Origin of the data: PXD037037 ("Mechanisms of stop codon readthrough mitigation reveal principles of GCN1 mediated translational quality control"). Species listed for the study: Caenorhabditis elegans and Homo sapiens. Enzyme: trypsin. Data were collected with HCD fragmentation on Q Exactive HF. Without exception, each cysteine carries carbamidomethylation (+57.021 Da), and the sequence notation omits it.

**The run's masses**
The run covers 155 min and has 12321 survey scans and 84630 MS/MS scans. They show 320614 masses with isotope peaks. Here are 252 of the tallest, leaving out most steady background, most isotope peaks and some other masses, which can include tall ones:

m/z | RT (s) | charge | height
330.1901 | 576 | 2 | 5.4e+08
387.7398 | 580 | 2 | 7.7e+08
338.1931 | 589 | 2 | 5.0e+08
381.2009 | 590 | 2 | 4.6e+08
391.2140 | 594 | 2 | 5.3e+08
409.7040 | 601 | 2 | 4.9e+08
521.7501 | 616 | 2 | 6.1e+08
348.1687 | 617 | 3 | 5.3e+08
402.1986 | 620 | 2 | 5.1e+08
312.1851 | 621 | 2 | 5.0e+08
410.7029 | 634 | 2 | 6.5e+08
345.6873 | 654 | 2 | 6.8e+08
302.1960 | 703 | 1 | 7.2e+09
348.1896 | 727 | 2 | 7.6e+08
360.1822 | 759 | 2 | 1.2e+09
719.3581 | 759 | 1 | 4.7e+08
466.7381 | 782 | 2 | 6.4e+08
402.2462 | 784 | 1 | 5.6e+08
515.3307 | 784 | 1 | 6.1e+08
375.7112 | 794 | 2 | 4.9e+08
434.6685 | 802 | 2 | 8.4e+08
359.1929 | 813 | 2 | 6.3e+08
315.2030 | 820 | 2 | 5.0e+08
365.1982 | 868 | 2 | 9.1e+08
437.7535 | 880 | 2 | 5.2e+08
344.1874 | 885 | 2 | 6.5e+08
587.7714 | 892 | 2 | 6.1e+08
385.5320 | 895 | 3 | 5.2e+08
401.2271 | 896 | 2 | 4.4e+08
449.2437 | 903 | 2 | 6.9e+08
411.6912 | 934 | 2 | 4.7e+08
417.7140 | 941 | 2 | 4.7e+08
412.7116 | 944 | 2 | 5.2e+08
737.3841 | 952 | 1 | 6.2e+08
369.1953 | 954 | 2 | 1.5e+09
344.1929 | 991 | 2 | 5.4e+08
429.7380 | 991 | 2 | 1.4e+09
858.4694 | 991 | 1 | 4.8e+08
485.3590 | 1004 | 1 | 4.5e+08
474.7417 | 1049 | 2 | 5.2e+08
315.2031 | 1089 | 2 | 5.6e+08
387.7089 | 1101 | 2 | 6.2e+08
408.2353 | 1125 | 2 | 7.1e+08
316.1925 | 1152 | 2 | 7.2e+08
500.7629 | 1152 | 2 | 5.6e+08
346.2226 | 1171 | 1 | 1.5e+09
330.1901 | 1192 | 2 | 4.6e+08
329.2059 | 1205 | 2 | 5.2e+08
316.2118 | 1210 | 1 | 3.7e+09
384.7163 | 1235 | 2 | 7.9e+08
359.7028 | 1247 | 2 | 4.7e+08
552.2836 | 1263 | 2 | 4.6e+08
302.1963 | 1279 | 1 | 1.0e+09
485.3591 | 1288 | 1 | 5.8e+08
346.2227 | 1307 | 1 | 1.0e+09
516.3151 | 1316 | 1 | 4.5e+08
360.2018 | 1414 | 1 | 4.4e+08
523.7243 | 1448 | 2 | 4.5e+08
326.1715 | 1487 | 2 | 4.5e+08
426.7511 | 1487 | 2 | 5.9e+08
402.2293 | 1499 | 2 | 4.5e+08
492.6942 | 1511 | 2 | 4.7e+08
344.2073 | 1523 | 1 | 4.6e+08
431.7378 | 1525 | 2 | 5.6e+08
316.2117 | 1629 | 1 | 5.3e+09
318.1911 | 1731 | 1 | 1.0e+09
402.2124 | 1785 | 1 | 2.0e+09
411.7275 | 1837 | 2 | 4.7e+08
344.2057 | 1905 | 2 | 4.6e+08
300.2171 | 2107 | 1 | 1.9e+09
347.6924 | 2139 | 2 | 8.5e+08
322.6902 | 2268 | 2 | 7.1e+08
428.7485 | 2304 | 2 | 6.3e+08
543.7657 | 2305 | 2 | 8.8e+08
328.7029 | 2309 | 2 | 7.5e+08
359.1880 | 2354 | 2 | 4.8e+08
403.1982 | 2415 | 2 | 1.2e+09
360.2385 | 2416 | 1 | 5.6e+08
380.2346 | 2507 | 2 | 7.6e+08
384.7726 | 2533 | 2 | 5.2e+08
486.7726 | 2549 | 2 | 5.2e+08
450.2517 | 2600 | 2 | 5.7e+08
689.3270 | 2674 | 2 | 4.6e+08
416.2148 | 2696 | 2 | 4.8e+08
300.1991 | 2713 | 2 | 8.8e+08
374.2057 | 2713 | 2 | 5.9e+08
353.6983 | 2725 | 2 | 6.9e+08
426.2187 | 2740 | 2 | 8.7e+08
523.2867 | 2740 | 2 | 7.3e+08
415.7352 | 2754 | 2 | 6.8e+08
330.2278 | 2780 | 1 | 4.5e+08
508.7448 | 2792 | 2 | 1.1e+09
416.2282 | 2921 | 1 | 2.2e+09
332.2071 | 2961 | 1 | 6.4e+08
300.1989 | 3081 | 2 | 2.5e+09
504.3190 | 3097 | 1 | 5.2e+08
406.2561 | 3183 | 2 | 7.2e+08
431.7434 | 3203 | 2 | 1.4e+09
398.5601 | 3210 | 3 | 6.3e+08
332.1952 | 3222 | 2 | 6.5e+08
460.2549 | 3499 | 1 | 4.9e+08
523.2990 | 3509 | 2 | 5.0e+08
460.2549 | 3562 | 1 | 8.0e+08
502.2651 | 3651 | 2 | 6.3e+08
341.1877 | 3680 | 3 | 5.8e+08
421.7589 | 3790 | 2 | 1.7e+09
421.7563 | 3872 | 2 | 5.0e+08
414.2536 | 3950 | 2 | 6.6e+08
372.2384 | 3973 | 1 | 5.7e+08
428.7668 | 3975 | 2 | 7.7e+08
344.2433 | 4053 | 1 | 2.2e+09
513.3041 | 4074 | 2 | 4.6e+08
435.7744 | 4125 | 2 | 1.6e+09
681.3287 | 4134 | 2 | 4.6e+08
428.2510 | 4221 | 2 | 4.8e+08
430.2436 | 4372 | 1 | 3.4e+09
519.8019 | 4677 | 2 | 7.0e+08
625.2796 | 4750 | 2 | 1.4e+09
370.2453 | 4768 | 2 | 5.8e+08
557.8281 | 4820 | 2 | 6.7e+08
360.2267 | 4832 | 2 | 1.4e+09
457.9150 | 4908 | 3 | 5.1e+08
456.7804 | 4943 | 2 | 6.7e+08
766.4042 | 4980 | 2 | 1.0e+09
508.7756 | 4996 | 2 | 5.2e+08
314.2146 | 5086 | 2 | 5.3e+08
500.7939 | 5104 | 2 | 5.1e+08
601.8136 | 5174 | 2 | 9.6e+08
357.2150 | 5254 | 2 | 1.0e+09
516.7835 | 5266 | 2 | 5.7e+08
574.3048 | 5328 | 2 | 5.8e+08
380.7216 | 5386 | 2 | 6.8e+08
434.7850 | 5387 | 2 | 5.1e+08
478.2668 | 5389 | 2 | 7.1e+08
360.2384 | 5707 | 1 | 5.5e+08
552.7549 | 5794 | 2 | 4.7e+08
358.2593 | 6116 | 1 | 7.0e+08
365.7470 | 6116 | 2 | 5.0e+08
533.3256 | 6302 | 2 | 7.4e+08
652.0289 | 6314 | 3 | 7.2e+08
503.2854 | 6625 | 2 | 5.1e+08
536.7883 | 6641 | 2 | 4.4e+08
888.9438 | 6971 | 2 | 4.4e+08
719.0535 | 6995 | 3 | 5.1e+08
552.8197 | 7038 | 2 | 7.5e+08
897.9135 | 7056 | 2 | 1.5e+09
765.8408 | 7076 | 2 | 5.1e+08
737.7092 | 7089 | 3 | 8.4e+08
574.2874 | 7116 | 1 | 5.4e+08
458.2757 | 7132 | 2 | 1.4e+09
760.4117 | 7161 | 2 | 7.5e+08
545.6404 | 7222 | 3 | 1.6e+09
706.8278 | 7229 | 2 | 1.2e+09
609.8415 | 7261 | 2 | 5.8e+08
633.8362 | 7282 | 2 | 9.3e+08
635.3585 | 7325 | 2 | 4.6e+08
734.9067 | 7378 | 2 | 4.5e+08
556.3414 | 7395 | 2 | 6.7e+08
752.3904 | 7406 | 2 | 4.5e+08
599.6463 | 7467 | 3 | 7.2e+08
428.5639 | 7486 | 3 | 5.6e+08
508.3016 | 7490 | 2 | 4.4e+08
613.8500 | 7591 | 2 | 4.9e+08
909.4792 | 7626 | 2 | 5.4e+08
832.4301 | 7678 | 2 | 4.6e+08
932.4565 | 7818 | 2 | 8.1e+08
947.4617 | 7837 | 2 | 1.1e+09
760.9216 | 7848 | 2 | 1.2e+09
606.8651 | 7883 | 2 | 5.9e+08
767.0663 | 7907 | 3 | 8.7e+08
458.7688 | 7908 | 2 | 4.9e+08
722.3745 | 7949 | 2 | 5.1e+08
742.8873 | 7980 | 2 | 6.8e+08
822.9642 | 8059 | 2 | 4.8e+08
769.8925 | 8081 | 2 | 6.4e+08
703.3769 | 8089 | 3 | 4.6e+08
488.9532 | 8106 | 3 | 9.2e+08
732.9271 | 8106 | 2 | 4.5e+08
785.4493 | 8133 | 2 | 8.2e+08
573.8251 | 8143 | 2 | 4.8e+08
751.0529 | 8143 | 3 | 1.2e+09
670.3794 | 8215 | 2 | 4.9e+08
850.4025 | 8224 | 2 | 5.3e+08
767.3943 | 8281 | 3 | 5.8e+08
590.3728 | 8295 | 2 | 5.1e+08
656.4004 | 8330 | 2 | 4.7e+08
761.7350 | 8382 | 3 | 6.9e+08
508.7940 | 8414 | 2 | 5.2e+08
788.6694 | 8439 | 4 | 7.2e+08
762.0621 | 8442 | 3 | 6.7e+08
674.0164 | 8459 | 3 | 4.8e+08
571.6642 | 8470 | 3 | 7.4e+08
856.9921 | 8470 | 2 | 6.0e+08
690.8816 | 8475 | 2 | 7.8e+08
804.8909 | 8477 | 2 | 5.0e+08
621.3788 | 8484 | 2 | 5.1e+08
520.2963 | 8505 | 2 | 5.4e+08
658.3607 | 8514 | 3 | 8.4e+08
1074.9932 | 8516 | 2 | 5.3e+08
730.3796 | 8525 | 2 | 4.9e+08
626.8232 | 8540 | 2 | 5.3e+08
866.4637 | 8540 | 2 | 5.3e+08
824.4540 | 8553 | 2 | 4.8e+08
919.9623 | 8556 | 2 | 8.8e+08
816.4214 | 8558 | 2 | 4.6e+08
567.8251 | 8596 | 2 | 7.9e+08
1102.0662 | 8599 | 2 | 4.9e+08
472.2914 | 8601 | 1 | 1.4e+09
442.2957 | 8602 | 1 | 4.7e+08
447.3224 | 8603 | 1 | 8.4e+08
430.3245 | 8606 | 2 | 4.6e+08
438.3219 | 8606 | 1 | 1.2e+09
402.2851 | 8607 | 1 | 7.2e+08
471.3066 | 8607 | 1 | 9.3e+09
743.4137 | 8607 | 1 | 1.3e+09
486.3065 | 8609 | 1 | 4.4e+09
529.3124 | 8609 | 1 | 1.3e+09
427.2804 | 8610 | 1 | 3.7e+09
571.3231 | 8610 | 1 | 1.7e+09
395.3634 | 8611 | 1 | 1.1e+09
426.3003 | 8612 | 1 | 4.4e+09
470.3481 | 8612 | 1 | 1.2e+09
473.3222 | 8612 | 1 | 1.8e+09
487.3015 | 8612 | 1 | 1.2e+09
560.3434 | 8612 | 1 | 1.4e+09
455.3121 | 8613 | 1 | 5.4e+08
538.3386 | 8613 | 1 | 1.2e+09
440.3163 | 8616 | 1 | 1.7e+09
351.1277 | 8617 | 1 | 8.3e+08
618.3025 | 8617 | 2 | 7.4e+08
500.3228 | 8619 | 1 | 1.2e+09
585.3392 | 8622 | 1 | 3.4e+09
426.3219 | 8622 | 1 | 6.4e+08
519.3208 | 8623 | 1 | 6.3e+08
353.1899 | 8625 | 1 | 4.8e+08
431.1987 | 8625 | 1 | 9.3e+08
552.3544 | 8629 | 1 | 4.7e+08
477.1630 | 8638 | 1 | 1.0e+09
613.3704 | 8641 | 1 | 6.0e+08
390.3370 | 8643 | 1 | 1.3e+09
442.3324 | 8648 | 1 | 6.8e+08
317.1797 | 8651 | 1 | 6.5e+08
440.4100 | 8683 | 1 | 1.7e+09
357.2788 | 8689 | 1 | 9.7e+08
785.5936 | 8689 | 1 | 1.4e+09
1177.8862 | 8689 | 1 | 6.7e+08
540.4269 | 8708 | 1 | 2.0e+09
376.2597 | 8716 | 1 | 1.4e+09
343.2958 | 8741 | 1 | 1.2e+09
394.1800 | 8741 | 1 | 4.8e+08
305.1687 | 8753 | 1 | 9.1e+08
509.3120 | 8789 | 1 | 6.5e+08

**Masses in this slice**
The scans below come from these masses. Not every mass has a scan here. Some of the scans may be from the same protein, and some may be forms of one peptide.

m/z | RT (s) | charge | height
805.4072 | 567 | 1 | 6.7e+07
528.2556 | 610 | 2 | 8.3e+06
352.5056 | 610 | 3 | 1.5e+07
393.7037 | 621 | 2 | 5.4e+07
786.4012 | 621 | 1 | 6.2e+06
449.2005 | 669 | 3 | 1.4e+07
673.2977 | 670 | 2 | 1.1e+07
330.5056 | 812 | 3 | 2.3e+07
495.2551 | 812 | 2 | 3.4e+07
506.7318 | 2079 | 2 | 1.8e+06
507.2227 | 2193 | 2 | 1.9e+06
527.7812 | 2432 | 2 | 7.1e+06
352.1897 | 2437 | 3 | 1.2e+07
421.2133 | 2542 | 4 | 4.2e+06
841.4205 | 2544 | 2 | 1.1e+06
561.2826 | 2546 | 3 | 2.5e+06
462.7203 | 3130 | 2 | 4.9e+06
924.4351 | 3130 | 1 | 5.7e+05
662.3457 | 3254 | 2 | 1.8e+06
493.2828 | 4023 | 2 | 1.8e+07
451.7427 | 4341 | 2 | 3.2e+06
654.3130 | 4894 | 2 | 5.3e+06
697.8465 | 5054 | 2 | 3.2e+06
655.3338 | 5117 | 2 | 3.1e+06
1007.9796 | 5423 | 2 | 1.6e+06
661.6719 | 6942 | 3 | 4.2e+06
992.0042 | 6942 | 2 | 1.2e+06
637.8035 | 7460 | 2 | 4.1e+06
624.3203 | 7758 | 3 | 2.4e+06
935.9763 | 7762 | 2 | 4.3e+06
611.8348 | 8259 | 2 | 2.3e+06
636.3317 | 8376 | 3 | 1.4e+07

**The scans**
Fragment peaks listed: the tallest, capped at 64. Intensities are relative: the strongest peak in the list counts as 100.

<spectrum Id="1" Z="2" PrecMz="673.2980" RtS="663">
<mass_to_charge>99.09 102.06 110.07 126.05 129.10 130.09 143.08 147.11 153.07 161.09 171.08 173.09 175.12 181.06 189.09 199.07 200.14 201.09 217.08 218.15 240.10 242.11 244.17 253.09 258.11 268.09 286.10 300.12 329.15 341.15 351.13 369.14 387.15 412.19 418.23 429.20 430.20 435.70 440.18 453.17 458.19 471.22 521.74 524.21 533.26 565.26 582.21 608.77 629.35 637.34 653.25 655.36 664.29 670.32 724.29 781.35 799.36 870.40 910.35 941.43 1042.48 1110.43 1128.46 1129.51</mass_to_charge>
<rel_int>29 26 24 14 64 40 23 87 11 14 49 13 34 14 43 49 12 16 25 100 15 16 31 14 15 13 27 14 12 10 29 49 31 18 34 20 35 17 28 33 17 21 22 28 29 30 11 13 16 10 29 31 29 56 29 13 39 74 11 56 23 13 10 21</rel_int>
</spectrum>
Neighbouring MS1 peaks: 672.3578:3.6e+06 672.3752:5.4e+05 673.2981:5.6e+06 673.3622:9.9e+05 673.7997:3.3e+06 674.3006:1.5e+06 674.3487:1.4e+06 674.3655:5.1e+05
Explained peaks: 102.06 a1, 110.07 imm H, 129.10 y1-H2O, 130.09 y1-NH3, 143.08 AA internal, 147.11 y1, 173.09 TA internal, 189.09 a2, 199.07 b2-H2O, 200.14 y2-H2O, 201.09 AE internal, 217.08 b2, 218.15 y2, 253.09 HD internal, 286.10 b3-H2O, 387.15 b4-H2O, 418.23 y4, 435.70 y8(2+), 453.17 AEHD internal, 458.19 b5-H2O, 471.22 y9(2+), 521.74 y10(2+), 533.26 y5, 565.26 y11(2+), 608.77 y12(2+), 664.29 precursor-H2O(2+), 670.32 y6, 781.35 y7-H2O, 799.36 y7, 870.40 y8, 910.35 b9-H2O, 941.43 y9, 1042.48 y10, 1110.43 b11-H2O, 1129.51 y11
Peptide: ESSTAAEHDAEAK (99%)

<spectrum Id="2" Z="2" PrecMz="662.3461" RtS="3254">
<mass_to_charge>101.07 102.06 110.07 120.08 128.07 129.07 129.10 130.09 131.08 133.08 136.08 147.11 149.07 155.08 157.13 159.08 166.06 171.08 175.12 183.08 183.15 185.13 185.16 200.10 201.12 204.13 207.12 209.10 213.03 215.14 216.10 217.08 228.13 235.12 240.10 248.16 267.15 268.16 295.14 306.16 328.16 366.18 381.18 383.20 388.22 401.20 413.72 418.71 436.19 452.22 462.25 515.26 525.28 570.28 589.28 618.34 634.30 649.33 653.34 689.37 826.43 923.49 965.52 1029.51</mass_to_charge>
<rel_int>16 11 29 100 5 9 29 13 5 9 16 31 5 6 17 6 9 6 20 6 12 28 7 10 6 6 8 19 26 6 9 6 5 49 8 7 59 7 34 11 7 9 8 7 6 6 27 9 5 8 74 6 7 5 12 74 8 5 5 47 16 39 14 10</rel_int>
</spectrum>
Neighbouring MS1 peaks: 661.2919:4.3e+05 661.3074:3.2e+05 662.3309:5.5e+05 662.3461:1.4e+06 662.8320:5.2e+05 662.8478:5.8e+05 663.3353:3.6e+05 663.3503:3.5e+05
Explained peaks: nothing assigned
Peptide: no confident match

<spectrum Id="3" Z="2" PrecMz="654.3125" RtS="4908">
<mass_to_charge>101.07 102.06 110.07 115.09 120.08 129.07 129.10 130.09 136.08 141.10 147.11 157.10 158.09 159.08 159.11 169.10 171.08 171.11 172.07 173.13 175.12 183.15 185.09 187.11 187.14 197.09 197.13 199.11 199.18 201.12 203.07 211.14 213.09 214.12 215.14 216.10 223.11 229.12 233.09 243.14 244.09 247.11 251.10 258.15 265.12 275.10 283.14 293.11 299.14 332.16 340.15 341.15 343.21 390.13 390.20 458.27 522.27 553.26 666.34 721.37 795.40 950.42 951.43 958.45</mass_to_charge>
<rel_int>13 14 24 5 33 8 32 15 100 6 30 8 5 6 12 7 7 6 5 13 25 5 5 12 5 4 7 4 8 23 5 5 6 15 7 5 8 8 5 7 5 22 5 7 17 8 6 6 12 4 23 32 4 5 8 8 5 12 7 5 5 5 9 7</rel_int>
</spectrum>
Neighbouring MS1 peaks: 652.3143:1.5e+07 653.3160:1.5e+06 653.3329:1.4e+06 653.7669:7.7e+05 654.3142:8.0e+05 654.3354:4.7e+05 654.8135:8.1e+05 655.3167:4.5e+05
Explained peaks: 102.06 imm E, 129.10 y1-H2O, 130.09 y1-NH3, 136.08 imm Y, 147.11 y1, 159.11 a2, 169.10 b2-H2O, 187.11 b2, 258.15 y2-H2O, 332.16 b3-H2O, 390.20 y3, 553.26 y4, 666.34 y5, 795.40 y6, 958.45 y7
Peptide: VSYYEIYNEK (99%)

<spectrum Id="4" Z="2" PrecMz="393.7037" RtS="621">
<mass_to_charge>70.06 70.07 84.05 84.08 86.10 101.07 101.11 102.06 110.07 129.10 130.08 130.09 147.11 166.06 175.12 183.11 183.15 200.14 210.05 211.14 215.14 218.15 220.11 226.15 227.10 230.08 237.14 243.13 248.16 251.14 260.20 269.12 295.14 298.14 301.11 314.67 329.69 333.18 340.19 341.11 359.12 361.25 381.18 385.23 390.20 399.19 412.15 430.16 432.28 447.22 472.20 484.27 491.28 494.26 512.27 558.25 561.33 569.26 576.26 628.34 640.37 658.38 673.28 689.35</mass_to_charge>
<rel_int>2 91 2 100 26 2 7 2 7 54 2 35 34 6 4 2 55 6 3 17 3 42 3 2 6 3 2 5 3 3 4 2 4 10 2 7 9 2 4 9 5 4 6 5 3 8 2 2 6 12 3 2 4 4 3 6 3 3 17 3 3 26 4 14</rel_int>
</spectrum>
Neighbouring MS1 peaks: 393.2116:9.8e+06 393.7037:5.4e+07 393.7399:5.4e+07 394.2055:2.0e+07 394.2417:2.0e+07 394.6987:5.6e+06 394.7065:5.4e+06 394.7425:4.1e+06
Explained peaks: 70.07 imm P, 84.05 imm E-H2O, 84.08 imm K-NH3, 86.10 imm L/I, 101.11 imm K, 102.06 imm E, 129.10 y1-H2O, 130.09 y1-NH3, 147.11 y1, 183.15 a2, 200.14 y2-H2O, 211.14 b2, 215.14 LE-CO internal, 218.15 y2, 230.08 GGD internal, 243.13 LE internal, 301.11 GGDA internal, 333.18 y3, 340.19 b3, 359.12 EGGD internal, 390.20 y4, 447.22 y5, 558.25 y6-H2O, 569.26 b6, 576.26 y6, 689.35 y7
Peptide: PLEGGDAK (99%)

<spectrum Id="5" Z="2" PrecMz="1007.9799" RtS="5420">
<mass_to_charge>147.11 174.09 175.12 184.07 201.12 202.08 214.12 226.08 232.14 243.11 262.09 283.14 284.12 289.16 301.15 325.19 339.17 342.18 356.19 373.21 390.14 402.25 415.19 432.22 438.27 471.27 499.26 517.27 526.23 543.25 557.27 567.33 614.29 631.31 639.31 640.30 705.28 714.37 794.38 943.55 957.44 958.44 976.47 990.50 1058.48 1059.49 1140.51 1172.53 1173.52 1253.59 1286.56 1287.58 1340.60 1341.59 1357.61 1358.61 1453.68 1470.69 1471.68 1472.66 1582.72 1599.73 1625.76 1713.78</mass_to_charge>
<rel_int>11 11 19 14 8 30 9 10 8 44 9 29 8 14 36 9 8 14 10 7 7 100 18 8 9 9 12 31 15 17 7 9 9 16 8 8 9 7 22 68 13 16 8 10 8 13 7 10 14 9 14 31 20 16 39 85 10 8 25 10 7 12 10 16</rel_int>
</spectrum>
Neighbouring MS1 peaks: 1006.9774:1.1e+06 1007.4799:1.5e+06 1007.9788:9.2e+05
Explained peaks: 147.11 y1, 262.09 b2, 390.14 b3, 705.28 y6, 1140.51 y10, 1253.59 y11, 1453.68 y13, 1625.76 y15
Peptide: M[Oxidation]NQATSLLNAHLDECGPK (90%)

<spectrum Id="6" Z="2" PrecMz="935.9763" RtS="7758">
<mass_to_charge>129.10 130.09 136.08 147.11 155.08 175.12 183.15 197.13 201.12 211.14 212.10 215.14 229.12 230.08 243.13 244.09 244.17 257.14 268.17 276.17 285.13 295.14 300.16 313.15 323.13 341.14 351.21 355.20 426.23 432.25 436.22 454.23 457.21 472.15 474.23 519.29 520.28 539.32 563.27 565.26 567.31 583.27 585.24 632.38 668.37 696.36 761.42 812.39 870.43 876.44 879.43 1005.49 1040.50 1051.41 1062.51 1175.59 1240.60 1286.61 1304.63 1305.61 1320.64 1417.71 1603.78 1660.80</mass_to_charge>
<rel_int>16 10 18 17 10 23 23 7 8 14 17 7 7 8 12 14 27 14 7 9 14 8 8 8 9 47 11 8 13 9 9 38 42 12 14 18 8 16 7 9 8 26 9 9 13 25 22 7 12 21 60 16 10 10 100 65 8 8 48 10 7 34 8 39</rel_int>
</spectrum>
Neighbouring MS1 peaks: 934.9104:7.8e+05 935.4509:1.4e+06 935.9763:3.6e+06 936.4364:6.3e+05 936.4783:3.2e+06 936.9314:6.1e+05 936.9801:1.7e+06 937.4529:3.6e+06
Explained peaks: 155.08 PG internal, 175.12 y1, 183.15 a2, 201.12 IS internal, 211.14 b2, 212.10 PGG internal, 215.14 EL-CO internal, 243.13 EL internal, 244.09 GGE internal, 268.17 b3, 276.17 y2, 300.16 GEL internal, 341.14 PGGE internal, 426.23 a5, 432.25 y4, 436.22 b5-H2O, 454.23 b5, 519.29 y5, 539.32 a6, 567.31 b6, 583.27 PGGELE internal, 632.38 y6, 696.36 b7, 761.42 y7, 870.43 y17-H2O(2+), 876.44 y8, 879.43 y17(2+), 1005.49 y9, 1062.51 y10, 1175.59 y11, 1286.61 y12-H2O, 1304.63 y12, 1417.71 y13, 1603.78 y15, 1660.80 y16
Peptide: LPGGELELGEDEISGVTR (99%)

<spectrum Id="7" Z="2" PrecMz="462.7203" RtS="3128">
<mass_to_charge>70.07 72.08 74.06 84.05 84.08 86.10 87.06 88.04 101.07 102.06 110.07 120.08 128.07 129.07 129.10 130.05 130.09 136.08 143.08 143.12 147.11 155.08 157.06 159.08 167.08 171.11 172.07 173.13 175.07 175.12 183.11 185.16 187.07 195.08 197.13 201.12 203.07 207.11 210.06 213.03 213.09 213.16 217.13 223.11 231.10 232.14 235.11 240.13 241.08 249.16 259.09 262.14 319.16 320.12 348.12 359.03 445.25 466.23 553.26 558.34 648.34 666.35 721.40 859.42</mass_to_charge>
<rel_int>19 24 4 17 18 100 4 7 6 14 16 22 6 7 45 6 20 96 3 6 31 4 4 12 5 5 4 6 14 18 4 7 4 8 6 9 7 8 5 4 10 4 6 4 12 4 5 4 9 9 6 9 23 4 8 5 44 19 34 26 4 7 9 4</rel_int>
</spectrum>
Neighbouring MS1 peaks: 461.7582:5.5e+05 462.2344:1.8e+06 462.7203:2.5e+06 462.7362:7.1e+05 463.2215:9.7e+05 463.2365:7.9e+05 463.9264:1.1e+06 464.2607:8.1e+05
Explained peaks: 84.05 imm E-H2O, 84.08 imm K-NH3, 86.10 imm L/I, 88.04 imm D, 102.06 a1, 120.08 imm F, 129.10 y1-H2O, 130.09 y1-NH3, 147.11 y1, 231.10 a2, 241.08 b2-H2O, 259.09 b2, 262.14 y2, 319.16 y3, 320.12 FGD internal, 466.23 y4, 553.26 y5, 666.35 y6
Peptide: EEISFGDK (99%)

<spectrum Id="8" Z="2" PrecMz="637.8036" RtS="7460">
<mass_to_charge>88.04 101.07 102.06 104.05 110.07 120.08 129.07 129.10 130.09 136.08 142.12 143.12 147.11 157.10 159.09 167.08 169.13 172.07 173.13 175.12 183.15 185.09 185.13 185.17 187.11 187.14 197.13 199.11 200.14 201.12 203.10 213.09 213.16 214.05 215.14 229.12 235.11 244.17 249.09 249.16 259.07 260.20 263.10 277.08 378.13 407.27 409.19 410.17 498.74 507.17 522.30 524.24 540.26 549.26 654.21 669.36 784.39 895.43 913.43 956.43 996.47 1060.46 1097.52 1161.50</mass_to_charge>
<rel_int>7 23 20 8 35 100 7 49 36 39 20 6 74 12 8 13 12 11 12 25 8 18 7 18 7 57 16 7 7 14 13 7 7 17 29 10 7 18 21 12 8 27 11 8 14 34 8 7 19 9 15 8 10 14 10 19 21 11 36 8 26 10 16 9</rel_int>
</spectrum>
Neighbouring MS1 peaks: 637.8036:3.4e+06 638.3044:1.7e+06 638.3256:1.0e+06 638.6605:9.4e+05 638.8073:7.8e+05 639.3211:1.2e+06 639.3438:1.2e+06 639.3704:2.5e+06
Explained peaks: 88.04 imm D, 102.06 imm E, 104.05 imm M, 120.08 imm F, 129.10 y1-H2O, 130.09 y1-NH3, 147.11 y1, 187.14 a2, 197.13 b2-H2O, 215.14 b2, 235.11 DF-CO internal, 249.09 TM[Oxidation] internal, 259.07 M[Oxidation]E-H2O internal, 260.20 y2, 263.10 DF internal, 277.08 M[Oxidation]E internal, 378.13 TM[Oxidation]E internal, 407.27 y3, 410.17 FDF internal, 507.17 EDFD internal, 522.30 y4, 669.36 y5, 784.39 y6, 895.43 y7-H2O, 913.43 y7, 996.47 y8-CH4SO, 1060.46 y8, 1097.52 y9-CH4SO, 1161.50 y9
Peptide: ITM[Oxidation]EDFDFLK (99%)

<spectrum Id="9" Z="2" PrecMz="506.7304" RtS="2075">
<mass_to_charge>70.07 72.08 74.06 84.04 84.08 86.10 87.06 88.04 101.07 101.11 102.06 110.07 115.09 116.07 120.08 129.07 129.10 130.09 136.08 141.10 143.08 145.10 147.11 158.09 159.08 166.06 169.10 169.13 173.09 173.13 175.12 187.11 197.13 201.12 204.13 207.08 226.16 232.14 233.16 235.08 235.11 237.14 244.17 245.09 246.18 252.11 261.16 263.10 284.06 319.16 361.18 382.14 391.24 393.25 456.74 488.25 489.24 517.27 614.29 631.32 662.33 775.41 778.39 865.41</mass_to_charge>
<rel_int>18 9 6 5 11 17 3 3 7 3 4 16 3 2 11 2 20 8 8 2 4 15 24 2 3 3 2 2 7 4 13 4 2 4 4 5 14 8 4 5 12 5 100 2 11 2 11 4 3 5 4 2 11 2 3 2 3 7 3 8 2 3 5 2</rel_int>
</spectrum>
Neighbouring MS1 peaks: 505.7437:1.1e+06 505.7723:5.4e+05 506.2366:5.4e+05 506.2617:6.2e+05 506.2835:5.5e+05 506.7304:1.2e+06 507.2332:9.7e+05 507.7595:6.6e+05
Explained peaks: 72.08 imm V, 84.04 imm E-H2O, 87.06 imm N, 102.06 imm E, 120.08 imm F, 158.09 y1-NH3, 175.12 y1, 207.08 a2, 232.14 y2, 235.08 b2, 361.18 y3, 382.14 b3, 517.27 y5, 614.29 y6-NH3, 631.32 y6, 778.39 y7, 865.41 y8
Peptide: M[Oxidation]SFNGVEGR (99%)

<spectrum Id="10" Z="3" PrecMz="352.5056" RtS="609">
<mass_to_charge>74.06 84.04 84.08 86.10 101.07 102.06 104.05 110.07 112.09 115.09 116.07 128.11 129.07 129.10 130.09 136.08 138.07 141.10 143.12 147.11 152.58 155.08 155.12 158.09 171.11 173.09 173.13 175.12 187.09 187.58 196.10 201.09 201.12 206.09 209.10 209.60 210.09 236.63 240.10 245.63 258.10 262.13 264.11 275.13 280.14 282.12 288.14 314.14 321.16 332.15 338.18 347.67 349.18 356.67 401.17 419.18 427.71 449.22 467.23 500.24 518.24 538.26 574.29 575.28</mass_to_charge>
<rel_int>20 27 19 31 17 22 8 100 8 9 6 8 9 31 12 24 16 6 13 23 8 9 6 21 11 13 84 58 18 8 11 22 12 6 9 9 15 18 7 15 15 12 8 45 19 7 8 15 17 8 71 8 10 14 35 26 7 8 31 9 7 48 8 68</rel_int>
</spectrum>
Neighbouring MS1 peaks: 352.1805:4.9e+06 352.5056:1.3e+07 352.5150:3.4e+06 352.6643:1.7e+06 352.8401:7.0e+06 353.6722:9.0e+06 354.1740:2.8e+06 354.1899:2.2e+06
Explained peaks: 84.04 imm E-H2O, 102.06 imm E, 110.07 imm H, 112.09 imm R-NH3, 136.08 imm Y, 138.07 b2(2+), 143.12 VA-CO internal, 158.09 y1-NH3, 171.11 VA internal, 175.12 y1, 201.09 b4-H2O(2+), 210.09 b4(2+), 264.11 HGS-H2O internal, 275.13 b2, 282.12 HGS internal, 314.14 b3-H2O, 321.16 y2-NH3, 332.15 b3, 338.18 y2, 401.17 b4-H2O, 419.18 b4, 449.22 y3-H2O, 467.23 y3, 500.24 b5-H2O, 518.24 b5, 538.26 y4
Peptide: HHGSVAEYR (99%)

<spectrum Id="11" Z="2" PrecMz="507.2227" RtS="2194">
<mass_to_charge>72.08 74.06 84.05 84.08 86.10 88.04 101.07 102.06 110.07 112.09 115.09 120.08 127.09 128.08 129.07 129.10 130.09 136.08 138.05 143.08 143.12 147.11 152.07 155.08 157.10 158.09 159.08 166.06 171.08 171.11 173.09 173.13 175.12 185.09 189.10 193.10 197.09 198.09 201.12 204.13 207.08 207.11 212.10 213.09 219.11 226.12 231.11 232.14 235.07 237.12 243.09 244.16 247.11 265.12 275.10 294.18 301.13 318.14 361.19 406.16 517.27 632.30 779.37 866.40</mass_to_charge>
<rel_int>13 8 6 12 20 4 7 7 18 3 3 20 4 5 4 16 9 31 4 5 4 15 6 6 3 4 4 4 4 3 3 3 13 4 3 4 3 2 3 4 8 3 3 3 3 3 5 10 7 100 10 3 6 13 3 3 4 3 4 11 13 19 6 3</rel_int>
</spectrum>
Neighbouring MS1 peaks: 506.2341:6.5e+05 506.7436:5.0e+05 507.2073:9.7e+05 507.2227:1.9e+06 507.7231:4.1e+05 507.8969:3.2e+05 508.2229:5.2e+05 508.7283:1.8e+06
Against scan 9, the neutral mass is about 0.98 Da heavier. The peaks in common include scan 9's b2, y1, y2, y3 and y5. Moved by the same mass: scan 9's y6 to 632.30, y7 to 779.37, y8 to 866.40.
Explained peaks: 72.08 imm V, 84.05 imm E-H2O, 102.06 imm E, 112.09 imm R-NH3, 120.08 imm F, 158.09 y1-NH3, 171.08 b2-CH4SO, 175.12 y1, 207.08 a2, 232.14 y2, 235.07 b2, 318.14 b3-CH4SO, 361.19 y3, 517.27 y5, 632.30 y6, 779.37 y7, 866.40 y8
Peptide: M[Oxidation]SFN[Deamidated]GVEGR (99%)

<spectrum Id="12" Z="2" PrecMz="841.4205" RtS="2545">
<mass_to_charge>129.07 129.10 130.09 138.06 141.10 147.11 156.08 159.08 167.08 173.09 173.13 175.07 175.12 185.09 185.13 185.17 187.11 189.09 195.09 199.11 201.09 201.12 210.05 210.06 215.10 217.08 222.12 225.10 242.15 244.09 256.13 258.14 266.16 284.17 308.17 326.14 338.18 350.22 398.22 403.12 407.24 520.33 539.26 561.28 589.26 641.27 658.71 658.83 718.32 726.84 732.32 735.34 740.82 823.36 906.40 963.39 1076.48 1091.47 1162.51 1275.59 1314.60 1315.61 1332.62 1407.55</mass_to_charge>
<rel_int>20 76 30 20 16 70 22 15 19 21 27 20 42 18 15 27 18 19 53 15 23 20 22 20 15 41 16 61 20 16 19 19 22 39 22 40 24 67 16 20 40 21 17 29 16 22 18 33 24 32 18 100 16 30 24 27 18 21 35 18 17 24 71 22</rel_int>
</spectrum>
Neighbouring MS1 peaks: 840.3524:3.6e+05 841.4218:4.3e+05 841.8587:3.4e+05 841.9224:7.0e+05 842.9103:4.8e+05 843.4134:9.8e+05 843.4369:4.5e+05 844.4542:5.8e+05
Explained peaks: 129.10 y1-H2O, 130.09 y1-NH3, 147.11 y1, 185.17 a2, 242.15 GLA internal, 266.16 y2-H2O, 284.17 y2, 308.17 HGL internal, 350.22 b3, 398.22 y3, 407.24 b4, 520.33 b5, 561.28 y4, 726.84 y13-NH3(2+), 735.34 y13(2+), 906.40 y7, 1091.47 y9, 1162.51 y10, 1275.59 y11, 1314.60 y12-H2O, 1315.61 y12-H2O isotope, 1332.62 y12
Peptide: IVHGLANATEDYNHK (99%)

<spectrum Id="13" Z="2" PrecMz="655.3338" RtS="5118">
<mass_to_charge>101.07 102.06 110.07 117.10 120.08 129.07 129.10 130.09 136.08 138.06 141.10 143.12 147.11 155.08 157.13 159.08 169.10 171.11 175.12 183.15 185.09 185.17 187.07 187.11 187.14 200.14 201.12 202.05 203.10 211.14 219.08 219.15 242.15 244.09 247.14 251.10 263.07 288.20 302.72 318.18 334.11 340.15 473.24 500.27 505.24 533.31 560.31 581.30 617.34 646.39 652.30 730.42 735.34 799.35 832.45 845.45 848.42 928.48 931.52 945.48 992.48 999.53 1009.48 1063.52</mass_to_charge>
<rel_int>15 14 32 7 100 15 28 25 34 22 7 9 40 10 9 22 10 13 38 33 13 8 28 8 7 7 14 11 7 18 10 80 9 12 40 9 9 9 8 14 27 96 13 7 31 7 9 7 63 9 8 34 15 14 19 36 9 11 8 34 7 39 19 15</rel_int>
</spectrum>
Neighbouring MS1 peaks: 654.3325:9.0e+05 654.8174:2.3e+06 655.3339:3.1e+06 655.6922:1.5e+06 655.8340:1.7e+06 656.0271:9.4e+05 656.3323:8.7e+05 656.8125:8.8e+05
Explained peaks: 120.08 imm F, 175.12 y1, 219.15 a2, 247.14 b2, 288.20 y2, 318.18 b3, 334.11 AM[Oxidation]D internal, 560.31 y5, 617.34 y6, 730.42 y7, 845.45 y8, 928.48 y9-CH4SO, 992.48 y9, 999.53 y10-CH4SO, 1063.52 y10
Peptide: FVAM[Oxidation]DLGGTNLR (99%)

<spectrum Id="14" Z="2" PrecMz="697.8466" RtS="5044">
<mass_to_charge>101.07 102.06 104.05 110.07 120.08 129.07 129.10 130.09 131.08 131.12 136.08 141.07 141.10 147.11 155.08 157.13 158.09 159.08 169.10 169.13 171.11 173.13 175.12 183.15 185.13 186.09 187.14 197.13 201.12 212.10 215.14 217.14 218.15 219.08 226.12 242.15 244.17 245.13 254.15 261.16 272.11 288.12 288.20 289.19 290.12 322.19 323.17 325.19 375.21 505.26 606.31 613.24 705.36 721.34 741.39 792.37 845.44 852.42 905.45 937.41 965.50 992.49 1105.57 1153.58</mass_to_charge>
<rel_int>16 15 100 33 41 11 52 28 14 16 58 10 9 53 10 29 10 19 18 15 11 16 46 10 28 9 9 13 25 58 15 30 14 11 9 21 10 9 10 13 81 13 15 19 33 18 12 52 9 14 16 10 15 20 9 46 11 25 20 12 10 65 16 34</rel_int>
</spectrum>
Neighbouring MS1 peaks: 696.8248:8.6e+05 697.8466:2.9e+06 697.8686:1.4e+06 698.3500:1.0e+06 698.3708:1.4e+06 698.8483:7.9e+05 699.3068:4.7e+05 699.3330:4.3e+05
Explained peaks: 102.06 imm E, 104.05 imm M, 129.10 y1-H2O, 130.09 y1-NH3, 131.08 a2, 141.07 b2-H2O, 147.11 y1, 159.08 b2, 201.12 y2-NH3, 218.15 y2, 272.11 b3-H2O, 288.12 ADT internal, 289.19 y3, 290.12 b3, 505.26 y5, 606.31 y6, 721.34 y7, 792.37 y8, 905.45 y9, 992.49 y10, 1105.57 y11
Peptide: ASMISIADTSEAAK (99%)

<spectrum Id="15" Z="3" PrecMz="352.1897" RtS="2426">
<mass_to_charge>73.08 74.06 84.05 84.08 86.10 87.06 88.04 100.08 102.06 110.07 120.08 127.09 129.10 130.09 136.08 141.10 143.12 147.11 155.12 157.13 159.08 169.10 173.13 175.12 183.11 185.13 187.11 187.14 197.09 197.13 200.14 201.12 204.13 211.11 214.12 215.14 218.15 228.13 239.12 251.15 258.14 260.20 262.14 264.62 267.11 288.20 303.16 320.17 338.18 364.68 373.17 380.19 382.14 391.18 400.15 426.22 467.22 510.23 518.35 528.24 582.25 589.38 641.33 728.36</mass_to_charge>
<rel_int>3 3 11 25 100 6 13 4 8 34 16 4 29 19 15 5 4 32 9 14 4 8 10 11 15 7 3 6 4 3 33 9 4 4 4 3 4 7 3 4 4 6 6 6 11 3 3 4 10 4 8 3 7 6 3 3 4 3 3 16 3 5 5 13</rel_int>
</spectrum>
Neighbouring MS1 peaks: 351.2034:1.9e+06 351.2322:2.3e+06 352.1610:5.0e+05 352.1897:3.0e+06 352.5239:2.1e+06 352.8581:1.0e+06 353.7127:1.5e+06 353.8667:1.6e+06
Explained peaks: 74.06 y1(2+), 84.05 imm E-H2O, 84.08 imm K-NH3, 86.10 imm L/I, 87.06 imm N, 88.04 imm D, 102.06 imm E, 110.07 imm H, 129.10 y1-H2O, 130.09 y1-NH3, 147.11 y1, 173.13 LS-CO internal, 183.11 LS-H2O internal, 197.09 b2-NH3, 200.14 NL-CO internal, 201.12 LS internal, 214.12 b2, 228.13 NL internal, 239.12 HE-CO internal, 251.15 IH internal, 262.14 y2, 264.62 y4(2+), 267.11 HE internal, 338.18 SIH internal, 364.68 y6(2+), 373.17 y3-H2O, 380.19 IHE internal, 382.14 HED internal, 391.18 y3, 467.22 SIHE internal, 510.23 y4-H2O, 528.24 y4, 641.33 y5, 728.36 y6
Peptide: VNLSIHEDK (99%)

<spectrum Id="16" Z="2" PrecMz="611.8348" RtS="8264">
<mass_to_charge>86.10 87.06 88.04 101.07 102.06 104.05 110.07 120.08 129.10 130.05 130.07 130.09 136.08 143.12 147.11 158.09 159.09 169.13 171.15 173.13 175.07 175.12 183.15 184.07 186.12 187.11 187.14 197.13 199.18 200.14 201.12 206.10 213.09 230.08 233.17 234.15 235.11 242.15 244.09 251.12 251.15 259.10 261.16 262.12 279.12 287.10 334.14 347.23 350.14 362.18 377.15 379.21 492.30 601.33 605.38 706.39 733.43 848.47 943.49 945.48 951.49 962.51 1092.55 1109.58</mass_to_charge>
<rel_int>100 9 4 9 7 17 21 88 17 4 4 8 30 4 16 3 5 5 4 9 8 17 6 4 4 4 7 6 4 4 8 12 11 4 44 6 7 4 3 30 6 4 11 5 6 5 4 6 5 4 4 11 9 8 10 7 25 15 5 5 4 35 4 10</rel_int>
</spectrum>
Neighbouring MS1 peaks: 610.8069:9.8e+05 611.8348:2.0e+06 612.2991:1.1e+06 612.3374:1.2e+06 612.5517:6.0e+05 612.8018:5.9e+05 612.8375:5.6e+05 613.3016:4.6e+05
Explained peaks: 86.10 imm L/I, 87.06 imm N, 88.04 imm D, 120.08 imm F, 158.09 y1-NH3, 175.12 y1, 230.08 ND internal, 233.17 a2, 242.15 GAL internal, 244.09 DGA internal, 261.16 b2, 262.12 FN internal, 287.10 NDG internal, 377.15 FND internal, 379.21 y3, 492.30 y4, 605.38 y5, 733.43 y7, 848.47 y8, 945.48 y9-NH3, 962.51 y9, 1092.55 y10-NH3, 1109.58 y10
Peptide: IFNDGALLGFR (99%)

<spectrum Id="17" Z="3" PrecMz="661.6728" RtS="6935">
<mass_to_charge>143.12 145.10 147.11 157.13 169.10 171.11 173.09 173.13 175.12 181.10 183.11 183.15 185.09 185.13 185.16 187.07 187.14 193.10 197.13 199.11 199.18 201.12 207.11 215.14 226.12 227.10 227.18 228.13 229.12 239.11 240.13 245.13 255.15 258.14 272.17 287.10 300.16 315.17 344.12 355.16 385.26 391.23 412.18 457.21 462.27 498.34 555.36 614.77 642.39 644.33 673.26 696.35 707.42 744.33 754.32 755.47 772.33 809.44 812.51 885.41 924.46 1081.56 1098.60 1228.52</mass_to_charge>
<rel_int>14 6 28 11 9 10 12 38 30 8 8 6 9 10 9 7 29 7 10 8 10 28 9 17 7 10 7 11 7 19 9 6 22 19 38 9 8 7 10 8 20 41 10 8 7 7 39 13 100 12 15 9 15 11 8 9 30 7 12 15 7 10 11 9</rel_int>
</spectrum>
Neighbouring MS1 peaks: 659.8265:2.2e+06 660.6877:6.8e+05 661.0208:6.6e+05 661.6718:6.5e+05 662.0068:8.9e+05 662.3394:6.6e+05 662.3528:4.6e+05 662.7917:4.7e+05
Explained peaks: 143.12 IG-CO internal, 171.11 IG internal, 173.13 LS-CO internal, 175.12 y1, 183.11 LS-H2O internal, 187.07 EG internal, 199.18 II-CO internal, 201.12 LS internal, 227.18 II internal, 239.11 b2, 240.13 GLS-H2O internal, 255.15 y2-NH3, 258.14 GLS internal, 272.17 y2, 287.10 GDN internal, 315.17 GLSG internal, 344.12 GDNG internal, 385.26 y3, 498.34 y4, 555.36 y5, 614.77 b12(2+), 642.39 y6, 673.26 b6, 744.33 a7, 754.32 b7-H2O, 772.33 b7, 885.41 b8, 1081.56 y11-NH3, 1228.52 b12
Peptide: THTM[Oxidation]EGVIGDNGLSGIIPR (99%)

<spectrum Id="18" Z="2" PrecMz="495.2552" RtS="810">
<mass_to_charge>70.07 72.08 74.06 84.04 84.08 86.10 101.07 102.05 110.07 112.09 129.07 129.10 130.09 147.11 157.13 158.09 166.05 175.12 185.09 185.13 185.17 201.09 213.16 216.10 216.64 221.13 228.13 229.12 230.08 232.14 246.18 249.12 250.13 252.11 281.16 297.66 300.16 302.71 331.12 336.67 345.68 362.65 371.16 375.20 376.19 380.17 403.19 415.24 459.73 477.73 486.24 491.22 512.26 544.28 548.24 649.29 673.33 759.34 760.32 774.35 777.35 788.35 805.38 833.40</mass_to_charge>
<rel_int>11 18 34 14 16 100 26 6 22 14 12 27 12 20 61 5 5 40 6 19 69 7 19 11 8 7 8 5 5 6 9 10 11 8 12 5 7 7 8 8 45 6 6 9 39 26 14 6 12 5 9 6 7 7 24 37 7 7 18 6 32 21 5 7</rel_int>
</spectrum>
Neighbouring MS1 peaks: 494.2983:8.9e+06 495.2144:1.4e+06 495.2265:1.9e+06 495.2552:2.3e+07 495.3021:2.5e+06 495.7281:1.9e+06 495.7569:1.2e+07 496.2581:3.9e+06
Explained peaks: 72.08 imm V, 74.06 imm T, 84.04 imm Q-NH3, 86.10 imm L/I, 101.07 imm Q, 112.09 imm R-NH3, 158.09 y1-NH3, 175.12 y1, 185.17 a2, 213.16 b2, 228.13 VQ internal, 230.08 GDG internal, 232.14 y2, 331.12 TGDG internal, 376.19 y4, 380.17 y8-H2O(2+), 486.24 precursor-H2O(2+), 491.22 y5, 548.24 y6, 649.29 y7, 759.34 y8-H2O, 760.32 y8-NH3, 777.35 y8
Peptide: IVQTGDGSGR (99%)

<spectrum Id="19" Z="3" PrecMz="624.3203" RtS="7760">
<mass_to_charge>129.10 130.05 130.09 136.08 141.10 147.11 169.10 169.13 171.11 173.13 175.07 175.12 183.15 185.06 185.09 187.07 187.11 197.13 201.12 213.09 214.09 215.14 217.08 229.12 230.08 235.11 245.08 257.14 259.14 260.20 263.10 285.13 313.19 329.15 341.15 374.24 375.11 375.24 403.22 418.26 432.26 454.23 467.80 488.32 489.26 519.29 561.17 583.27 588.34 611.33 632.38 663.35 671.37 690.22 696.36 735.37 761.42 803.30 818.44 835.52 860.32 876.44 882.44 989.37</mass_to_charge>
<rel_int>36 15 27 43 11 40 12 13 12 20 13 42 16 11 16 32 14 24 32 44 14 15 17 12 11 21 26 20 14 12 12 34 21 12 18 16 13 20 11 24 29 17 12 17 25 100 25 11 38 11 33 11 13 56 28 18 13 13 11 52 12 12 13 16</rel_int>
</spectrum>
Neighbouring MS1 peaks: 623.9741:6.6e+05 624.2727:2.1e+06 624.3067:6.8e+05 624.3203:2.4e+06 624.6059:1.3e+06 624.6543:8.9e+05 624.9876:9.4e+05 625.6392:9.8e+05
Same neutral mass as scan 6, at another charge and at about the same time. The peaks in common include that scan's b5, b7, y1, y4, y5, y6, y7 and y8.
Explained peaks: 175.12 y1, 183.15 a2, 259.14 y2-NH3, 341.15 PGGE internal, 375.24 y3, 432.26 y4, 454.23 b5, 519.29 y5, 632.38 y6, 696.36 b7, 761.42 y7, 876.44 y8
Peptide: LPGGELELGEDEISGVTR (99%)

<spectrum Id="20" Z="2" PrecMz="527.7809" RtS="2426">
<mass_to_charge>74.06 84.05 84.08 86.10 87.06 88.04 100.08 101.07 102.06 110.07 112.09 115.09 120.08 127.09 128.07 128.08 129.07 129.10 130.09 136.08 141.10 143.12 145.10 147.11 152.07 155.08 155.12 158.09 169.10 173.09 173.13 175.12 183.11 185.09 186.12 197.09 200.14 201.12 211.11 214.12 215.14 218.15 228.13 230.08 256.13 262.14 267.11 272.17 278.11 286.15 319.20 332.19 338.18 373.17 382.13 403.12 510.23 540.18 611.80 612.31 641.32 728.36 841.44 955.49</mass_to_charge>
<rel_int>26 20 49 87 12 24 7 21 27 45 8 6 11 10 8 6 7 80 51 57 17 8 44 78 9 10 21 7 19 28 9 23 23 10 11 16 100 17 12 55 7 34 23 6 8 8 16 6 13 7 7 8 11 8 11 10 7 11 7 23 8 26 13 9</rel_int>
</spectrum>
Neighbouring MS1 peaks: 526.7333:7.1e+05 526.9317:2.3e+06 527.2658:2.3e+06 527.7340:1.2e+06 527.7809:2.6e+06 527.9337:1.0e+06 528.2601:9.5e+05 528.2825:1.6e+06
Same neutral mass as scan 15, in a different charge state and at about the same time. The peaks in common include that scan's b2, y1, y2, y5 and y6.
Explained peaks: 84.05 imm E-H2O, 84.08 imm K-NH3, 86.10 imm L/I, 87.06 imm N, 88.04 imm D, 102.06 imm E, 110.07 imm H, 129.10 y1-H2O, 130.09 y1-NH3, 147.11 y1, 186.12 a2, 197.09 b2-NH3, 214.12 b2, 262.14 y2, 338.18 SIH internal, 373.17 y3-H2O, 382.13 HED internal, 510.23 y4-H2O, 641.32 y5, 728.36 y6, 841.44 y7, 955.49 y8
Peptide: VNLSIHEDK (99%)

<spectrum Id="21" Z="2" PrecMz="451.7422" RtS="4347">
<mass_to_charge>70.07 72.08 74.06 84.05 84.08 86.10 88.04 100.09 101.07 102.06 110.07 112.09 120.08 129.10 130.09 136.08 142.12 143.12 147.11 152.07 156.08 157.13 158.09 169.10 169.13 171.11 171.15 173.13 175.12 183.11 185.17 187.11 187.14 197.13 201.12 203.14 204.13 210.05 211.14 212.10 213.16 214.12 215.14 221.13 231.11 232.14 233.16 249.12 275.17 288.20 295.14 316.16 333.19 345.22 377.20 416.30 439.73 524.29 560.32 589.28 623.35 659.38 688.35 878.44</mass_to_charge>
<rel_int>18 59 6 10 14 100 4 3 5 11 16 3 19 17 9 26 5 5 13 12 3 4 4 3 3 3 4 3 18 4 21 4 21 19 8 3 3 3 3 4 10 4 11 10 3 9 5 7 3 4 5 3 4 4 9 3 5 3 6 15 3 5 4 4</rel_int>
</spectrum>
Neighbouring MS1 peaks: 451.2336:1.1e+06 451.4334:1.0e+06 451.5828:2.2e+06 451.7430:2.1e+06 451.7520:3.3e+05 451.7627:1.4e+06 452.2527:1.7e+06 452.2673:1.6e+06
Explained peaks: 70.07 imm P, 72.08 imm V, 74.06 imm T, 86.10 imm L/I, 88.04 imm D, 112.09 imm R-NH3, 158.09 y1-NH3, 173.13 TV-CO internal, 175.12 y1, 183.11 TV-H2O internal, 187.14 a2, 197.13 b2-H2O, 201.12 TV internal, 215.14 b2, 295.14 y5(2+), 377.20 y3, 589.28 y5, 688.35 y6
Peptide: ITVPDAMR (90%)

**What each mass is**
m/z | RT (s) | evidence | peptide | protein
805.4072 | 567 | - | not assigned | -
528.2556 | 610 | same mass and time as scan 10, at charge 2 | HHGSVAEYR | gmpr-1
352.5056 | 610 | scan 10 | HHGSVAEYR | gmpr-1
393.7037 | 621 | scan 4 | PLEGGDAK | lbp-1
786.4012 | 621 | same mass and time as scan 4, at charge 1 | PLEGGDAK | lbp-1
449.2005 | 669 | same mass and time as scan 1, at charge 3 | ESSTAAEHDAEAK | unc-116
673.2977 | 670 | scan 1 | ESSTAAEHDAEAK | unc-116
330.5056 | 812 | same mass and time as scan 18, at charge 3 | IVQTGDGSGR | hxk-2
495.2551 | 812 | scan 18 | IVQTGDGSGR | hxk-2
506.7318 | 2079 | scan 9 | M[Oxidation]SFNGVEGR | lbp-1
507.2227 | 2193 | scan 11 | M[Oxidation]SFN[Deamidated]GVEGR | lbp-1
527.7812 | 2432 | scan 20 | VNLSIHEDK | unc-116
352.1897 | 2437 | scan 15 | VNLSIHEDK | unc-116
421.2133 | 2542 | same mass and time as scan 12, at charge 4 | IVHGLANATEDYNHK | hxk-2
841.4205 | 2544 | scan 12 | IVHGLANATEDYNHK | hxk-2
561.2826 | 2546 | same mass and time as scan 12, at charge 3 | IVHGLANATEDYNHK | hxk-2
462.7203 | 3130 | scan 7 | EEISFGDK | akt-1
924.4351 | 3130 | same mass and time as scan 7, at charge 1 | EEISFGDK | akt-1
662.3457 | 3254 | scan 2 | not assigned | -
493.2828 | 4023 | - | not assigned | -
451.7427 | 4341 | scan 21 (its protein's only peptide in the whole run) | ITVPDAMR | sid-2 (rests on one peptide)
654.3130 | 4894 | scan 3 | VSYYEIYNEK | unc-116
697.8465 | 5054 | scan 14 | ASMISIADTSEAAK | akt-1
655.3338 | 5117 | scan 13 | FVAM[Oxidation]DLGGTNLR | hxk-2
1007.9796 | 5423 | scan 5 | M[Oxidation]NQATSLLNAHLDECGPK | unc-116
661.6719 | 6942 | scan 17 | THTM[Oxidation]EGVIGDNGLSGIIPR | unc-116
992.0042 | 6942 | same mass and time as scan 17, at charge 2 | THTM[Oxidation]EGVIGDNGLSGIIPR | unc-116
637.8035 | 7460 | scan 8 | ITM[Oxidation]EDFDFLK | akt-1
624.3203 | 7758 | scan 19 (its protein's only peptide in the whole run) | LPGGELELGEDEISGVTR | cfim-1 (rests on one peptide)
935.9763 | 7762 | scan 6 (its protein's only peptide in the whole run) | LPGGELELGEDEISGVTR | cfim-1 (rests on one peptide)
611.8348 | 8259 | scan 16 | IFNDGALLGFR | akt-1
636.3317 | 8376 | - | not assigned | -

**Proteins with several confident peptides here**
- Scans 1, 3, 5, 15, 17 and 20: 5 peptides of Kinesin heavy chain (unc-116, P34540). These scans cover residues 95-113, 135-144, 154-162, 540-557 and 609-621 of its 815 residues.
- Scans 4, 9 and 11: 2 peptides of Fatty acid-binding protein homolog 1 (lbp-1, Q20223). These scans cover residues 120-127 and 144-152 of its 159 residues.
- Scans 7, 8, 14 and 16: 4 peptides of Serine/threonine-protein kinase akt-1 (akt-1, Q17941). These scans cover residues 39-49, 171-184, 188-197 and 340-347 of its 541 residues.
- Scans 12, 13 and 18: 3 peptides of Phosphotransferase (hxk-2, Q9XU15). These scans cover residues 104-115, 268-282 and 468-477 of its 552 residues.